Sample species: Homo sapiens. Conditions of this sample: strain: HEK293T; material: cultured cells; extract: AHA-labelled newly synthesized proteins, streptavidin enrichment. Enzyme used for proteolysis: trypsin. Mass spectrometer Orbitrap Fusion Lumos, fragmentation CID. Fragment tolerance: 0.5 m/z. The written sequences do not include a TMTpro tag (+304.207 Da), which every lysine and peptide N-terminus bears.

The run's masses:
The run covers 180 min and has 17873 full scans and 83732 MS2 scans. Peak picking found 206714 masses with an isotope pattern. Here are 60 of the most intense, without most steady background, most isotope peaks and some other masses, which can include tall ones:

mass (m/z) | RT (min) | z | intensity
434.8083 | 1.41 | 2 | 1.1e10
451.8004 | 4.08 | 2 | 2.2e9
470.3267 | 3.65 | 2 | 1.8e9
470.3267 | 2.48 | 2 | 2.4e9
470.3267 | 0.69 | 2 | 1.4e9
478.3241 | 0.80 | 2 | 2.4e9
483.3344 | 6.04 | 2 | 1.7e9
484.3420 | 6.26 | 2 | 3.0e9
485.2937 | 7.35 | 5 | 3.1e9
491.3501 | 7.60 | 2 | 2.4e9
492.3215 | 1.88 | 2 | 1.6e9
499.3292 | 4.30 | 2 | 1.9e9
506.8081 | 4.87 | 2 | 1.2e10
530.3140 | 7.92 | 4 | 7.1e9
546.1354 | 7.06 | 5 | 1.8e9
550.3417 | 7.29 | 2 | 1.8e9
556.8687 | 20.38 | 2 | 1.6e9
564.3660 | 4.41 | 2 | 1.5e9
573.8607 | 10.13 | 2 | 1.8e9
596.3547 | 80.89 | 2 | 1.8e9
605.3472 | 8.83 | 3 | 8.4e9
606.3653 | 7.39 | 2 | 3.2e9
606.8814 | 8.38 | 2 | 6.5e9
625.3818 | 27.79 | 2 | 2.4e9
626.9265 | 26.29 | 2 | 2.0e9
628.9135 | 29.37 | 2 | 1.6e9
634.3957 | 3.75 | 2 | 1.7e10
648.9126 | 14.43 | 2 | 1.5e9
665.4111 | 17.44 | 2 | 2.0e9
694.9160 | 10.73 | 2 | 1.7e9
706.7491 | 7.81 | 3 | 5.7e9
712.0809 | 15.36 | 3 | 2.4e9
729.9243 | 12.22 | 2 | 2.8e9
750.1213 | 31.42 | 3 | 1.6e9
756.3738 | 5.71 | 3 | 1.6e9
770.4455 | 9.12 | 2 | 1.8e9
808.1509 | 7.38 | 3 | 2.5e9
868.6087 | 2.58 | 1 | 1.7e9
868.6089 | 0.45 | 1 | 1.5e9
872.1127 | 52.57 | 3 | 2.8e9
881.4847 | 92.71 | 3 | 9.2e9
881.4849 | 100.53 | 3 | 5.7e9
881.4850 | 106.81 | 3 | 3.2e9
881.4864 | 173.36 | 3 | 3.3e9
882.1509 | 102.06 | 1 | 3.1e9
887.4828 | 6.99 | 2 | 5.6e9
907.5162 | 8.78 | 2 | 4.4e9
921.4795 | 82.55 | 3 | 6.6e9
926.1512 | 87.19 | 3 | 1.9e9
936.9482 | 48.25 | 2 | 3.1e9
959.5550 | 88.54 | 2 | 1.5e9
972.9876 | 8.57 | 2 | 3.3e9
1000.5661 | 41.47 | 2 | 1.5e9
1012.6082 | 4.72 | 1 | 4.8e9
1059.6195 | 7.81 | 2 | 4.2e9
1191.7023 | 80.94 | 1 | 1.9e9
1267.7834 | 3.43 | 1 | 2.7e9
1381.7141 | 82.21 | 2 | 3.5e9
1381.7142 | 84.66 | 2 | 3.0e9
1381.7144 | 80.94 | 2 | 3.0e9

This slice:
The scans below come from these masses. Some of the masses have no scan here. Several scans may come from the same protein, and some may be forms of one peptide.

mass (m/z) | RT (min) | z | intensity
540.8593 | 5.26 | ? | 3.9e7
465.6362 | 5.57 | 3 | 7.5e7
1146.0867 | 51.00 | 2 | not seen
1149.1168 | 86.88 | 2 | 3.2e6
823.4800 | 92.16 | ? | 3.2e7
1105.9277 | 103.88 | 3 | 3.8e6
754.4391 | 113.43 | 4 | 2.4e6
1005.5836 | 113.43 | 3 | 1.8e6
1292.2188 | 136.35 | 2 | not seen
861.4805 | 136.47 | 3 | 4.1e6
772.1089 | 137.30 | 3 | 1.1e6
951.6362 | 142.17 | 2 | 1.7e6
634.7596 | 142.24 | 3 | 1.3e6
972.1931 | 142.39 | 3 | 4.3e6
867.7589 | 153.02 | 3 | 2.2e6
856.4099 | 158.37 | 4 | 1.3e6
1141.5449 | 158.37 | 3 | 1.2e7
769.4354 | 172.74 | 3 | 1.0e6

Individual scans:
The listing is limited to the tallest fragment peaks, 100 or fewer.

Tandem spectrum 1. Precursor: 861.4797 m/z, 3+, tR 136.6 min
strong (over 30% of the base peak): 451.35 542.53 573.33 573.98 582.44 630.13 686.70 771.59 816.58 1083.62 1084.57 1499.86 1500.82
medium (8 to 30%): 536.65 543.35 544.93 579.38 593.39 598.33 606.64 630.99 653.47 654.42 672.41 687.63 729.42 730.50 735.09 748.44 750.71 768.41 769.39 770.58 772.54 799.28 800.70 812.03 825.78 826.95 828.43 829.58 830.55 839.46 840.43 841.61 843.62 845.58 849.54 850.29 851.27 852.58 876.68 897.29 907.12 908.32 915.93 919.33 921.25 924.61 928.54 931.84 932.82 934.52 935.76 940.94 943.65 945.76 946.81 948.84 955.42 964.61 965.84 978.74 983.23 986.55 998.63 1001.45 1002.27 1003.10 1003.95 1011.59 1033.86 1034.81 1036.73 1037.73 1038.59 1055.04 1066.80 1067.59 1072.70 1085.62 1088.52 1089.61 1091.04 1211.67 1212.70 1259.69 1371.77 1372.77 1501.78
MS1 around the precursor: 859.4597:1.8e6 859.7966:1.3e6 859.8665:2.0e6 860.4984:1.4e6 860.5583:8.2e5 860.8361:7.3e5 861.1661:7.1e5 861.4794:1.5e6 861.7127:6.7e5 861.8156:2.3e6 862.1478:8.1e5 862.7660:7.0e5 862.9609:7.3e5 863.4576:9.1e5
Interpreted peaks: {"451.35": "y1 +K", "582.44": "y2 +M", "653.47": "y3 +A", "768.41": "y4 +D", "839.46": "y5 +A", "986.55": "y6 +F", "1083.62": "y7 +P", "542.53": "y7 2+", "1211.67": "y8 +Q", "672.41": "b4", "771.59": "b5 +V", "828.43": "b6 +G", "630.13": "b10 2+", "1371.77": "b11 +L", "686.70": "b11 2+", "1499.86": "b12 +Q", "750.71": "b12 2+", "799.28": "b13 2+ +P", "1066.80": "b18 2+", "573.33": "b3 or b9 2+", "772.54": "b5 isotope", "1084.57": "y7 isotope", "1212.70": "y8 isotope", "1372.77": "b11 isotope"}
Best match: GPNVVGPYGLLQPFADAMK, 99%

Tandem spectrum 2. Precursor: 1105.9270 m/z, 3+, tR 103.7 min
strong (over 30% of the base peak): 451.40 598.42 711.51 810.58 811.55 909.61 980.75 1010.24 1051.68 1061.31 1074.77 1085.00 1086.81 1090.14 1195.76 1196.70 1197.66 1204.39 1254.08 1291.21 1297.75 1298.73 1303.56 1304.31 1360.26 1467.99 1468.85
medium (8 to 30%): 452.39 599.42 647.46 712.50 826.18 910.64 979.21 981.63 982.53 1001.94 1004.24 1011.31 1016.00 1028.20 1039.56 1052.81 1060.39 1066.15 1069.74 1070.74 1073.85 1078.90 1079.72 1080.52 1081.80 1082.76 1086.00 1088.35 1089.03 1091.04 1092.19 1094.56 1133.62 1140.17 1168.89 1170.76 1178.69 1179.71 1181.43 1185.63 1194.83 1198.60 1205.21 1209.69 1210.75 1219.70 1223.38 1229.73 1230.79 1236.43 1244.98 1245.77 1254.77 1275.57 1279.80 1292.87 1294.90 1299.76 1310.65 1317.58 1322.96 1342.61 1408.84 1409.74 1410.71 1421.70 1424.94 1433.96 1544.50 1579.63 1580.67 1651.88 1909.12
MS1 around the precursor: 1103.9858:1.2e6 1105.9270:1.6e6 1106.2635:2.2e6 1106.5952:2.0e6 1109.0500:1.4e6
Interpreted peaks: none made
Best match: unidentified

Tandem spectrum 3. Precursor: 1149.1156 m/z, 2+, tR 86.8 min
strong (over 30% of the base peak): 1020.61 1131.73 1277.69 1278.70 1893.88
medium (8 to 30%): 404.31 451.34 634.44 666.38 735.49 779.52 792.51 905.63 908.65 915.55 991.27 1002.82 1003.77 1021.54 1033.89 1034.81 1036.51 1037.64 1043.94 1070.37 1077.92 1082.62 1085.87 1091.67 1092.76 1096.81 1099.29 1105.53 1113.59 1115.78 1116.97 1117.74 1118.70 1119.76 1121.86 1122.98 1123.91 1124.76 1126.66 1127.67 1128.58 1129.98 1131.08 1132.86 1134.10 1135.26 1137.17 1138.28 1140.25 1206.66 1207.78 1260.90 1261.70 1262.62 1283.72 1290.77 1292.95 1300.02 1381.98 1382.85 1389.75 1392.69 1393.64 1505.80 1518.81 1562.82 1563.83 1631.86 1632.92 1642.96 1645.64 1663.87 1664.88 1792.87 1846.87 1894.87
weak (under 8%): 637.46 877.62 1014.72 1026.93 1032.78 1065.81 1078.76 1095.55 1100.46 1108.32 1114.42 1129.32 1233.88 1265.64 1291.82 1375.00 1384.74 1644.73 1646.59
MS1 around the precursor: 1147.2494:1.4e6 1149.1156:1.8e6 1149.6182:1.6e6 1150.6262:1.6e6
Interpreted peaks: {"666.38": "y5", "779.52": "y6 +L", "1036.51": "y8 +QE", "1206.66": "y10 +GL", "1277.69": "y11 +A", "1392.69": "y12 +D", "1505.80": "y13 +L", "1562.82": "y14 +G", "1663.87": "y15 +T", "1792.87": "y16 +E", "1893.88": "y17 +T", "404.31": "b1 +V", "634.44": "b3 +TE", "735.49": "b4 +T", "792.51": "b5 +G", "905.63": "b6 +L", "1020.61": "b7 +D", "1091.67": "b8 +A", "1261.70": "b10 +GL", "1389.75": "b11 +Q", "1518.81": "b12 +E", "1631.86": "b13 +L", "877.62": "a6", "1140.25": "precursor-H2O 2+", "1021.54": "b7 isotope", "1037.64": "y8 isotope", "1092.76": "b8 isotope", "1207.78": "y10 isotope", "1262.62": "b10 isotope", "1278.70": "y11 isotope", "1393.64": "y12 isotope", "1563.83": "y14 isotope", "1632.92": "b13 isotope", "1664.88": "y15 isotope", "1894.87": "y17 isotope"}
Best match: VTETGLDAGLQELSYLQR, 99%

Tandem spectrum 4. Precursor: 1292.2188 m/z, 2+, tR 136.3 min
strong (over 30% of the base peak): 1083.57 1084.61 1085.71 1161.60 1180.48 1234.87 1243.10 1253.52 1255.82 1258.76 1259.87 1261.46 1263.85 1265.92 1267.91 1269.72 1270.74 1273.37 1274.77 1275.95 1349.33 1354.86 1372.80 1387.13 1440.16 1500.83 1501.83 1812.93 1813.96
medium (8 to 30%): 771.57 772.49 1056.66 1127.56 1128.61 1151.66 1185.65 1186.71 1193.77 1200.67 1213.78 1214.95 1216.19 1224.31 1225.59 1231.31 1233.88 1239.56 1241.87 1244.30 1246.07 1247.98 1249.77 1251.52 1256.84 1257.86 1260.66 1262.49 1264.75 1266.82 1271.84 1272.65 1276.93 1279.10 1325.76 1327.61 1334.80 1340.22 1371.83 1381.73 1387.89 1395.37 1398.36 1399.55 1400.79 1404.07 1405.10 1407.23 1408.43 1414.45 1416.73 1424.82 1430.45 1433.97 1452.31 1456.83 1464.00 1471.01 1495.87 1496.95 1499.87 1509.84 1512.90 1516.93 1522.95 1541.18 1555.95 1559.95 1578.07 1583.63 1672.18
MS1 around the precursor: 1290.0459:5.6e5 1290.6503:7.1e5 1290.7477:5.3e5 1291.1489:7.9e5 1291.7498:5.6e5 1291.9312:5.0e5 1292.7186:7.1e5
Interpreted peaks: {"1083.57": "y7", "1325.76": "y9 +LQ(+0.98)", "1495.87": "y11 +GL", "1812.93": "y14 +GPY", "771.57": "b5", "1258.76": "b10", "1371.83": "b11 +L", "1500.83": "b12 +Q(+0.98)", "1127.56": "b9-H2O", "1496.95": "y11 isotope", "1501.83": "b12 isotope", "1813.96": "y14 isotope"}
Best match: GPNVVGPYGLLQ(+0.98)PFADAMK, 25%; or something else, 75%

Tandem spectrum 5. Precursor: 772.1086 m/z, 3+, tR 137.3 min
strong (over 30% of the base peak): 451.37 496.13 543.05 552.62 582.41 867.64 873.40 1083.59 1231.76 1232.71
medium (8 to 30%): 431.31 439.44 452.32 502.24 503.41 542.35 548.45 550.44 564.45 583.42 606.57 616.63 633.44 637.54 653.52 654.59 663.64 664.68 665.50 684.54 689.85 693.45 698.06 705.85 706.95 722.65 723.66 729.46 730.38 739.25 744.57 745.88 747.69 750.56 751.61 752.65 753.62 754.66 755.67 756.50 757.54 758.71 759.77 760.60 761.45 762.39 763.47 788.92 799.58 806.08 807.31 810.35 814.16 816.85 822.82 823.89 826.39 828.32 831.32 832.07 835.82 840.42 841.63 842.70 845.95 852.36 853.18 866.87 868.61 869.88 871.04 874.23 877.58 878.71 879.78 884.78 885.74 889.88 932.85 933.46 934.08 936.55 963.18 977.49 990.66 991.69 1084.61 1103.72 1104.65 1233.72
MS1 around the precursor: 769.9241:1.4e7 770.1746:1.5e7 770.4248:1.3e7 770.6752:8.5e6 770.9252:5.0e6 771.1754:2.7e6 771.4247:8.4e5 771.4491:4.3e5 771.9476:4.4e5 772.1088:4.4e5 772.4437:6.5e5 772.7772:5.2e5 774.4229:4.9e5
Against scan 1, the neutral mass is about 268.11 Da lighter. The peaks in common include that scan's y1, y2, y3 and y7. Moved by the same mass, divided by the ion's charge: scan 1's b11 to 1103.72 (b8 here), b11 2+ to 552.62 (b8 2+ here), b12 to 1231.76 (b9 here), b12 2+ to 616.63 (b9 2+ here).
Interpreted peaks: {"451.37": "y1 +K", "582.41": "y2 +M", "653.52": "y3 +A", "1083.59": "y7", "606.57": "y8 2+ +Q", "877.58": "b6", "990.66": "b7 +L", "1103.72": "b8 +L", "552.62": "b8 2+", "1231.76": "b9 +Q", "616.63": "b9 2+", "452.32": "y1 isotope", "583.42": "y2 isotope", "654.59": "y3 isotope", "991.69": "b7 isotope", "1084.61": "y7 isotope"}
Best match: VVGPYGLLQPFADAMK, 99%

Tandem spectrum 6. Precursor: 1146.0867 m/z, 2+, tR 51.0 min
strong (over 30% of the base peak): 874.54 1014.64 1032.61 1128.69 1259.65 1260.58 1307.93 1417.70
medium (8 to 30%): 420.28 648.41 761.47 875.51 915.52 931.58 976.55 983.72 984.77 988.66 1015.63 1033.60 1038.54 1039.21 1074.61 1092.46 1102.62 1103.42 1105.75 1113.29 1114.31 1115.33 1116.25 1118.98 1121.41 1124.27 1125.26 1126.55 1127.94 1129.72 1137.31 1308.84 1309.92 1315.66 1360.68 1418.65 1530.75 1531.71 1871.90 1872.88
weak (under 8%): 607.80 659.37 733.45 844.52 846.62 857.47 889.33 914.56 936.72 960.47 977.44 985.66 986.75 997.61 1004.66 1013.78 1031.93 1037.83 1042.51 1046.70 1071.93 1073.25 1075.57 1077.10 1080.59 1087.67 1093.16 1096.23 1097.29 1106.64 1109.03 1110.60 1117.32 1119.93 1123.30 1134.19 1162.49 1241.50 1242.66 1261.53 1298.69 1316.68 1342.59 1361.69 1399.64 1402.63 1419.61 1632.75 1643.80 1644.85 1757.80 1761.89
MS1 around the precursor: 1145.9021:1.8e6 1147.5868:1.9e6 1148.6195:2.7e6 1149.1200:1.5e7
Interpreted peaks: {"659.37": "y5", "976.55": "y8 +STE", "1105.75": "y9 +E", "1259.65": "y11 +PG", "1360.68": "y12 +T", "1417.70": "y13 +G", "1530.75": "y14 +L", "1643.80": "y15 +L", "1871.90": "y17 +NN", "420.28": "b1 +D", "648.41": "b3 +NN", "761.47": "b4 +L", "874.54": "b5 +L", "931.58": "b6 +G", "1032.61": "b7 +T", "1315.66": "b10 +PGE", "1402.63": "b11 +S", "1632.75": "b13 +TE", "1761.89": "b14 +E", "1087.67": "y9-H2O", "1342.59": "y12-H2O", "1399.64": "y13-H2O", "857.47": "b5-NH3", "914.56": "b6-NH3", "1014.64": "b7-H2O", "1298.69": "b10-NH3", "733.45": "a4", "846.62": "a5", "1004.66": "a7", "1137.31": "precursor-H2O 2+", "875.51": "b5 isotope", "977.44": "y8 isotope", "1033.60": "b7 isotope", "1106.64": "y9 isotope", "1260.58": "y11 isotope", "1316.68": "b10 isotope", "1361.69": "y12 isotope", "1418.65": "y13 isotope", "1531.71": "y14 isotope", "1644.85": "y15 isotope"}
Best match: DNNLLGTPGESTEEELLR, 99%

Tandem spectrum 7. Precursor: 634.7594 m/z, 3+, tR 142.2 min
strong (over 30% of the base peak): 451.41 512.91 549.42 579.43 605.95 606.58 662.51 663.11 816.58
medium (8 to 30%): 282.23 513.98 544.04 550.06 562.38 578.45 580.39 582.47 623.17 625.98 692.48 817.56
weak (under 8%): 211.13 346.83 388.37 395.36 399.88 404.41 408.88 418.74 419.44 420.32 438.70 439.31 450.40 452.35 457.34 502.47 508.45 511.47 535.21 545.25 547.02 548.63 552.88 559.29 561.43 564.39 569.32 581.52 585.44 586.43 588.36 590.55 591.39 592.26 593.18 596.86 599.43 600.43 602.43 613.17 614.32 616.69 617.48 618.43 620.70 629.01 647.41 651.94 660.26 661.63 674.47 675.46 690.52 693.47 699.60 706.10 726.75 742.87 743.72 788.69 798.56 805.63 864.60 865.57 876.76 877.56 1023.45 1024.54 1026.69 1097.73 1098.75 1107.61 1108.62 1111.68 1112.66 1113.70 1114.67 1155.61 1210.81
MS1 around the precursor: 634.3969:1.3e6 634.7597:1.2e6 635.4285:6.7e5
Interpreted peaks: {"451.41": "y1 +K", "579.43": "y2 +Q", "692.48": "y3 +L", "805.63": "y4 +L", "876.76": "y5 +A", "544.04": "y7 2+ +PL", "404.41": "b1 +V", "816.58": "b5", "1026.69": "b7 +PL", "1097.73": "b8 +A", "549.42": "b8 2+", "1210.81": "b9 +L", "605.95": "b9 2+", "662.51": "b10 2+ +L", "562.38": "y2-NH3", "452.35": "y1 isotope", "580.39": "y2 isotope", "817.56": "b5 isotope", "1098.75": "b8 isotope"}
Best match: VLVTVPLALLQK, 99%

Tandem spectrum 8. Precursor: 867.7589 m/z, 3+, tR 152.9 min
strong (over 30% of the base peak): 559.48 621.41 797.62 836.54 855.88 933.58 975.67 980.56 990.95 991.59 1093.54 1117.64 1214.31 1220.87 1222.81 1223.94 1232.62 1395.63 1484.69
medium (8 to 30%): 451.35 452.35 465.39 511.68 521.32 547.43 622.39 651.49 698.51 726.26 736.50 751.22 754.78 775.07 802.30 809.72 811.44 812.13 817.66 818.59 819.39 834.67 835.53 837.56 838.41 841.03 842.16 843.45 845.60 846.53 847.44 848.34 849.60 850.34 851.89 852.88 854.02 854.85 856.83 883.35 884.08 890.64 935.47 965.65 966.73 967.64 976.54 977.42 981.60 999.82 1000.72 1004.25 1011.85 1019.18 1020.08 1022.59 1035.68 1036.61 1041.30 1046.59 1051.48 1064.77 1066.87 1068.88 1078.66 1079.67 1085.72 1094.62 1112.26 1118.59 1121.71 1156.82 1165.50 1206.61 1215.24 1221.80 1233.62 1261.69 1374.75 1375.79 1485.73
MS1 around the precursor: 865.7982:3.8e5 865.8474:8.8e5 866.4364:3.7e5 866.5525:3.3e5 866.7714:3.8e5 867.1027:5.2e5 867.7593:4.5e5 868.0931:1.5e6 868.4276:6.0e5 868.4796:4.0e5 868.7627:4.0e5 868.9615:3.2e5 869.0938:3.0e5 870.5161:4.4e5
Interpreted peaks: {"621.41": "y5", "736.50": "y6 +D", "980.56": "y8 +LM", "1117.64": "y9 +H", "559.48": "y9 2+", "1232.62": "y10 +D", "1395.63": "y11 +Y", "698.51": "y11 2+", "1041.30": "y17 2+", "521.32": "b2 +TD", "836.54": "b5 +SLD", "1022.59": "b6 +W", "1093.54": "b7 +A", "1206.61": "b8 +L", "1484.69": "b10 +YD", "811.44": "b11 2+ +H", "933.58": "b13 2+ +LM", "990.95": "b14 2+ +D", "1064.77": "b15 2+ +F", "1156.82": "b17 2+ +LA", "1214.31": "b18 2+ +D", "622.39": "y5 isotope", "837.56": "b5 isotope", "981.60": "y8 isotope", "1094.62": "b7 isotope", "1118.59": "y9 isotope", "1233.62": "y10 isotope", "1485.73": "b10 isotope"}
Best match: TDSLDWALYDHLMDFLADR, 99%

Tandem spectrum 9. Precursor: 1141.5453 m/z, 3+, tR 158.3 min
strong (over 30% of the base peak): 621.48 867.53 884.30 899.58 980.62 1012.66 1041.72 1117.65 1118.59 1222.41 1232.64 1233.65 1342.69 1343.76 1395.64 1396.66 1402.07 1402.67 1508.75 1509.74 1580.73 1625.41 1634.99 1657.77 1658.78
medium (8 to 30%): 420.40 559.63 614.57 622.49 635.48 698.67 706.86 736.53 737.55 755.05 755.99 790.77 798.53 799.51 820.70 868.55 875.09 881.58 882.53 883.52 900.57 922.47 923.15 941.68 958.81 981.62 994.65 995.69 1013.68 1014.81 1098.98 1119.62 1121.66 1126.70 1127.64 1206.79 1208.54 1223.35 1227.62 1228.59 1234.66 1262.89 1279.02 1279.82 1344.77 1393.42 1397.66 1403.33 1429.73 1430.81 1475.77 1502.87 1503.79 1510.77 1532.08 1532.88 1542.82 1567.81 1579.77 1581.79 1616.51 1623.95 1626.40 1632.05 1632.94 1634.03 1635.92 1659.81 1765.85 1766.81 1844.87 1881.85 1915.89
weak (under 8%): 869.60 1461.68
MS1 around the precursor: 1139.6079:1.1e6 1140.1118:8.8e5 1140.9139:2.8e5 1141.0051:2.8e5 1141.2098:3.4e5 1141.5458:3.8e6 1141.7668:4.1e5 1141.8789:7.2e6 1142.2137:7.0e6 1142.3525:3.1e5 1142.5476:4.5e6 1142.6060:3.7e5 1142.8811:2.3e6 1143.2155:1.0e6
Against scan 8, the neutral mass is about 821.36 Da heavier. Recurring here: scan 8's y5, y6, y8, y9, y10 and y11. Shifted by that mass, divided by the ion's charge: scan 8's b2 to 1342.69 (b9 here), b5 to 1657.77 (b12 here), b11 2+ to 1222.41 (b18 2+ here), b14 2+ to 1402.07 (b21 2+ here).
Interpreted peaks: {"621.48": "y5", "736.53": "y6 +D", "867.53": "y7 +M", "980.62": "y8 +L", "1117.65": "y9 +H", "1232.64": "y10 +D", "1395.64": "y11 +Y", "1508.75": "y12 +L", "755.05": "y12 2+", "1579.77": "y13 +A", "790.77": "y13 2+", "1765.85": "y14 +W", "883.52": "y14 2+", "1262.89": "y21 2+", "420.40": "b1 +D", "635.48": "b3 +TN", "798.53": "b4 +Y", "899.58": "b5 +T", "1012.66": "b6 +L", "1126.70": "b7 +N", "1227.62": "b8 +T", "1342.69": "b9 +D", "1429.73": "b10 +S", "1542.82": "b11 +L", "1657.77": "b12 +D", "922.47": "b13 2+ +W", "1222.41": "b18 2+", "1279.02": "b19 2+ +L", "1402.07": "b21 2+ +MD", "1532.08": "b23 2+ +FL", "881.58": "b5-H2O", "994.65": "b6-H2O", "622.49": "y5 isotope", "737.55": "y6 isotope", "799.51": "b4 isotope", "868.55": "y7 isotope", "900.57": "b5 isotope", "981.62": "y8 isotope", "995.69": "b6-H2O isotope", "1013.68": "b6 isotope", "1118.59": "y9 isotope", "1127.64": "b7 isotope", "1233.65": "y10 isotope", "1343.76": "b9 isotope", "1396.66": "y11 isotope", "1430.81": "b10 isotope", "1580.73": "y13 isotope", "1658.78": "b12 isotope", "1766.81": "y14 isotope"}
Best match: DTNYTLNTDSLDWALYDHLMDFLADR, 99%

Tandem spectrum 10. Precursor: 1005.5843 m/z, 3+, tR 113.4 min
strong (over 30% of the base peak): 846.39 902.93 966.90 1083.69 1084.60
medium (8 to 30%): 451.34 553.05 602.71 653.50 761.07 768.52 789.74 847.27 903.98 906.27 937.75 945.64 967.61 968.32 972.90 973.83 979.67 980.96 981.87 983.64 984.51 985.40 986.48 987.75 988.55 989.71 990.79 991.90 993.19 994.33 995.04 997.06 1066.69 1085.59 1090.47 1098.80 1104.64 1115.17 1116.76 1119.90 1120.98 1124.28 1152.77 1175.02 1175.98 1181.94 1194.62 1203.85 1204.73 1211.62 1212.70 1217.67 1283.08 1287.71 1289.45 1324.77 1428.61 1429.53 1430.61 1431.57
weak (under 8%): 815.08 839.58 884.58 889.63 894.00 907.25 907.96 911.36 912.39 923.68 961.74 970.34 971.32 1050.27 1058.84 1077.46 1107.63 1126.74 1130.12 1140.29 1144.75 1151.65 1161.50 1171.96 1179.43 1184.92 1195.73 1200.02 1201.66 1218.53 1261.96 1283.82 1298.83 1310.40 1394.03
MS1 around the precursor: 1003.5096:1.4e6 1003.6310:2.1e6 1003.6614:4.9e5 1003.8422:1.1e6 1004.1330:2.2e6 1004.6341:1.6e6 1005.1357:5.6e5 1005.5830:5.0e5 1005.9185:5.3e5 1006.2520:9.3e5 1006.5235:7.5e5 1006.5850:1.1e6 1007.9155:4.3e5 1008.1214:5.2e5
Compared with scan 1, this peptide measures about 432.31 Da heavier. The peaks in common include scan 1's y1, y3, y4, y5, y6, y7 and y8. Shifted by that mass, divided by the ion's charge: scan 1's b4 to 1104.64 (b5 here), b5 to 1203.85 (b6 here), b10 2+ to 846.39 (b11 2+ here), b11 2+ to 902.93 (b12 2+ here), b12 2+ to 966.90 (b13 2+ here).
Interpreted peaks: {"451.34": "y1 +K", "653.50": "y3 +AM", "768.52": "y4 +D", "839.58": "y5 +A", "986.48": "y6 +F", "1083.69": "y7 +P", "1211.62": "y8 +Q", "1324.77": "y9 +L", "1104.64": "b5", "553.05": "b5 2+", "1203.85": "b6 +V", "761.07": "b9 2+ +GPY", "789.74": "b10 2+ +G", "846.39": "b11 2+ +L", "902.93": "b12 2+ +L", "966.90": "b13 2+ +Q", "1124.28": "b16 2+ +PFA", "1181.94": "b17 2+ +D", "1283.08": "b19 2+ +AM", "1194.62": "y8-NH3", "988.55": "b4-NH3", "1084.60": "y7 isotope", "1195.73": "y8-NH3 isotope", "1204.73": "b6 isotope", "1212.70": "y8 isotope"}
Best match: KGPNVVGPYGLLQPFADAMK, 99%

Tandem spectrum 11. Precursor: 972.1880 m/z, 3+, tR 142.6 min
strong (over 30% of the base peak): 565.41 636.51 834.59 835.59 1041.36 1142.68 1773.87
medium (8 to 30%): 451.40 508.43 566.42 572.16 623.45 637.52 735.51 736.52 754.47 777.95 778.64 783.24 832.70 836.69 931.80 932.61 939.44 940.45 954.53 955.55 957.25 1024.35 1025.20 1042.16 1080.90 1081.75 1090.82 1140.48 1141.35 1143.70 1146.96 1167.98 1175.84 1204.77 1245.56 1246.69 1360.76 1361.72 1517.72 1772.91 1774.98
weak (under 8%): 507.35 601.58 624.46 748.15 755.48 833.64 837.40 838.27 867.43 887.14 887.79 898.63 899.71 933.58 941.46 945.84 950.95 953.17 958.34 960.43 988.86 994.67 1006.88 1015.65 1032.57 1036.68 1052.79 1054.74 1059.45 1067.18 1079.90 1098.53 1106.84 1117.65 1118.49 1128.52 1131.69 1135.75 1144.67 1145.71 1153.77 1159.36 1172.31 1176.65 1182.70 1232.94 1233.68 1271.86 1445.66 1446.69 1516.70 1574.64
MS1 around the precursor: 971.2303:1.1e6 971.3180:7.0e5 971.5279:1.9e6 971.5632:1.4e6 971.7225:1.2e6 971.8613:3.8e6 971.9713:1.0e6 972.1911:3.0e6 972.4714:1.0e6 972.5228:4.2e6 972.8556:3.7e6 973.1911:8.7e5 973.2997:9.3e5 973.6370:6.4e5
Interpreted peaks: {"451.40": "y1 +K", "508.43": "y2 +G", "565.41": "y3 +G", "636.51": "y4 +A", "898.63": "y6 +YV", "1142.68": "y8 +PF", "572.16": "y8 2+", "1271.86": "y9 +E", "777.95": "y11 2+ +PW", "1041.36": "y15 2+", "834.59": "b5", "1117.65": "b7 +PW", "623.45": "b8 2+ +Q", "1360.76": "b9 +D", "1772.91": "b12 +PWE", "887.14": "b12 2+", "1175.84": "b17 2+", "735.51": "y5 or b4", "1090.82": "y16 2+ or b15 2+", "1140.48": "y17 2+ or b16 2+", "566.42": "y3 isotope", "637.52": "y4 isotope", "1143.70": "y8 isotope", "1361.72": "b9 isotope"}
Best match: PAYVVPWQDPWEPFYVAGGK, 99%

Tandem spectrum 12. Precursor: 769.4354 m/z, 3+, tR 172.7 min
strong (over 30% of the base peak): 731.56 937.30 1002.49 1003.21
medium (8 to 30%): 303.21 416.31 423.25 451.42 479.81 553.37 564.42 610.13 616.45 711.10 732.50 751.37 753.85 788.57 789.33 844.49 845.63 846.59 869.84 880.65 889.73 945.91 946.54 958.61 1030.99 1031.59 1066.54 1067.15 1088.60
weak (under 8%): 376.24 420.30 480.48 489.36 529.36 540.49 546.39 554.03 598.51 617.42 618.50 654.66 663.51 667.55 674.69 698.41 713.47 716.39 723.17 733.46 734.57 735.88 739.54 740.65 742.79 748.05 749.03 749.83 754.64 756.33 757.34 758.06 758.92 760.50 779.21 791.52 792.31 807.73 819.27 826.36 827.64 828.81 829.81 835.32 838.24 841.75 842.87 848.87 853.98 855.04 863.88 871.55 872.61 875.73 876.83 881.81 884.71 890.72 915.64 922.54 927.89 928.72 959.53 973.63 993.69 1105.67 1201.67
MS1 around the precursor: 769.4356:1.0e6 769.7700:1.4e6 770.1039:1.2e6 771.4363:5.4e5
Interpreted peaks: {"303.21": "y3 +GAR", "416.31": "y4 +L", "529.36": "y5 +I", "616.45": "y6 +S", "844.49": "y8 +ID", "973.63": "y9 +E", "1088.60": "y10 +D", "1201.67": "y11 +L", "922.54": "y17 2+", "376.24": "b1 +A", "564.42": "b3 +ST", "845.63": "b6 +PAI", "958.61": "b7 +L", "479.81": "b7 2+", "1105.67": "b8 +F", "553.37": "b8 2+", "610.13": "b9 2+ +L", "889.73": "b14 2+", "1002.49": "b16 2+ +IL", "1030.99": "b17 2+ +G", "1066.54": "b18 2+ +A", "713.47": "y7-H2O", "546.39": "b3-H2O", "880.65": "b14-H2O 2+", "937.30": "b15-H2O 2+", "731.56": "y7 or y13 2+", "617.42": "y6 isotope", "846.59": "b6 isotope", "959.53": "b7 isotope"}
Best match: ASTPAILFLDEIDSILGAR, 99%

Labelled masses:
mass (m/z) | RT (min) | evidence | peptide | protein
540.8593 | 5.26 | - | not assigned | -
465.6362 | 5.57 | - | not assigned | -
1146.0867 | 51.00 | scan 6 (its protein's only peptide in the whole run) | DNNLLGTPGESTEEELLR | RLIM (rests on one peptide)
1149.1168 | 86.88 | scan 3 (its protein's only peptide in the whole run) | VTETGLDAGLQELSYLQR | FBXL12 (rests on one peptide)
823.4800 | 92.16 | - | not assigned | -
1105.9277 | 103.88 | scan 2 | not assigned | -
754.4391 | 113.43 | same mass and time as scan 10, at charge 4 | KGPNVVGPYGLLQPFADAMK | MT-ND1
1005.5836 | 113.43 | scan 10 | KGPNVVGPYGLLQPFADAMK | MT-ND1
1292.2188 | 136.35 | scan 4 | GPNVVGPYGLLQ(+0.98)PFADAMK (only a guess) | MT-ND1, if the peptide is right
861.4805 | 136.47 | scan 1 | GPNVVGPYGLLQPFADAMK | MT-ND1
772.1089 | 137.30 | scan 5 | VVGPYGLLQPFADAMK | MT-ND1
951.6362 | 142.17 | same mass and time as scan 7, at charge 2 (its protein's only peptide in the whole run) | VLVTVPLALLQK | KDM1B (rests on one peptide)
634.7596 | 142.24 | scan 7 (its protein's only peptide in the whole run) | VLVTVPLALLQK | KDM1B (rests on one peptide)
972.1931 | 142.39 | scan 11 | PAYVVPWQDPWEPFYVAGGK | B4GAT1
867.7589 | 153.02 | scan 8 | TDSLDWALYDHLMDFLADR | C1QBP
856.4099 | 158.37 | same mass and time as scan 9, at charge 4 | DTNYTLNTDSLDWALYDHLMDFLADR | C1QBP
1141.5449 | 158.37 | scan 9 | DTNYTLNTDSLDWALYDHLMDFLADR | C1QBP
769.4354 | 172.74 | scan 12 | ASTPAILFLDEIDSILGAR | AFG2B

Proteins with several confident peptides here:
- Scans 1, 5 and 10: 3 peptides of NADH-ubiquinone oxidoreductase chain 1 (MT-ND1, P03886). These scans cover residues 35-54 of its 318 residues. Scan 4 may belong here too.
- Scans 8 and 9: 2 peptides of Complement component 1 Q subcomponent-binding protein, mitochondrial (C1QBP, Q07021). These scans cover residues 221-246 of its 282 residues.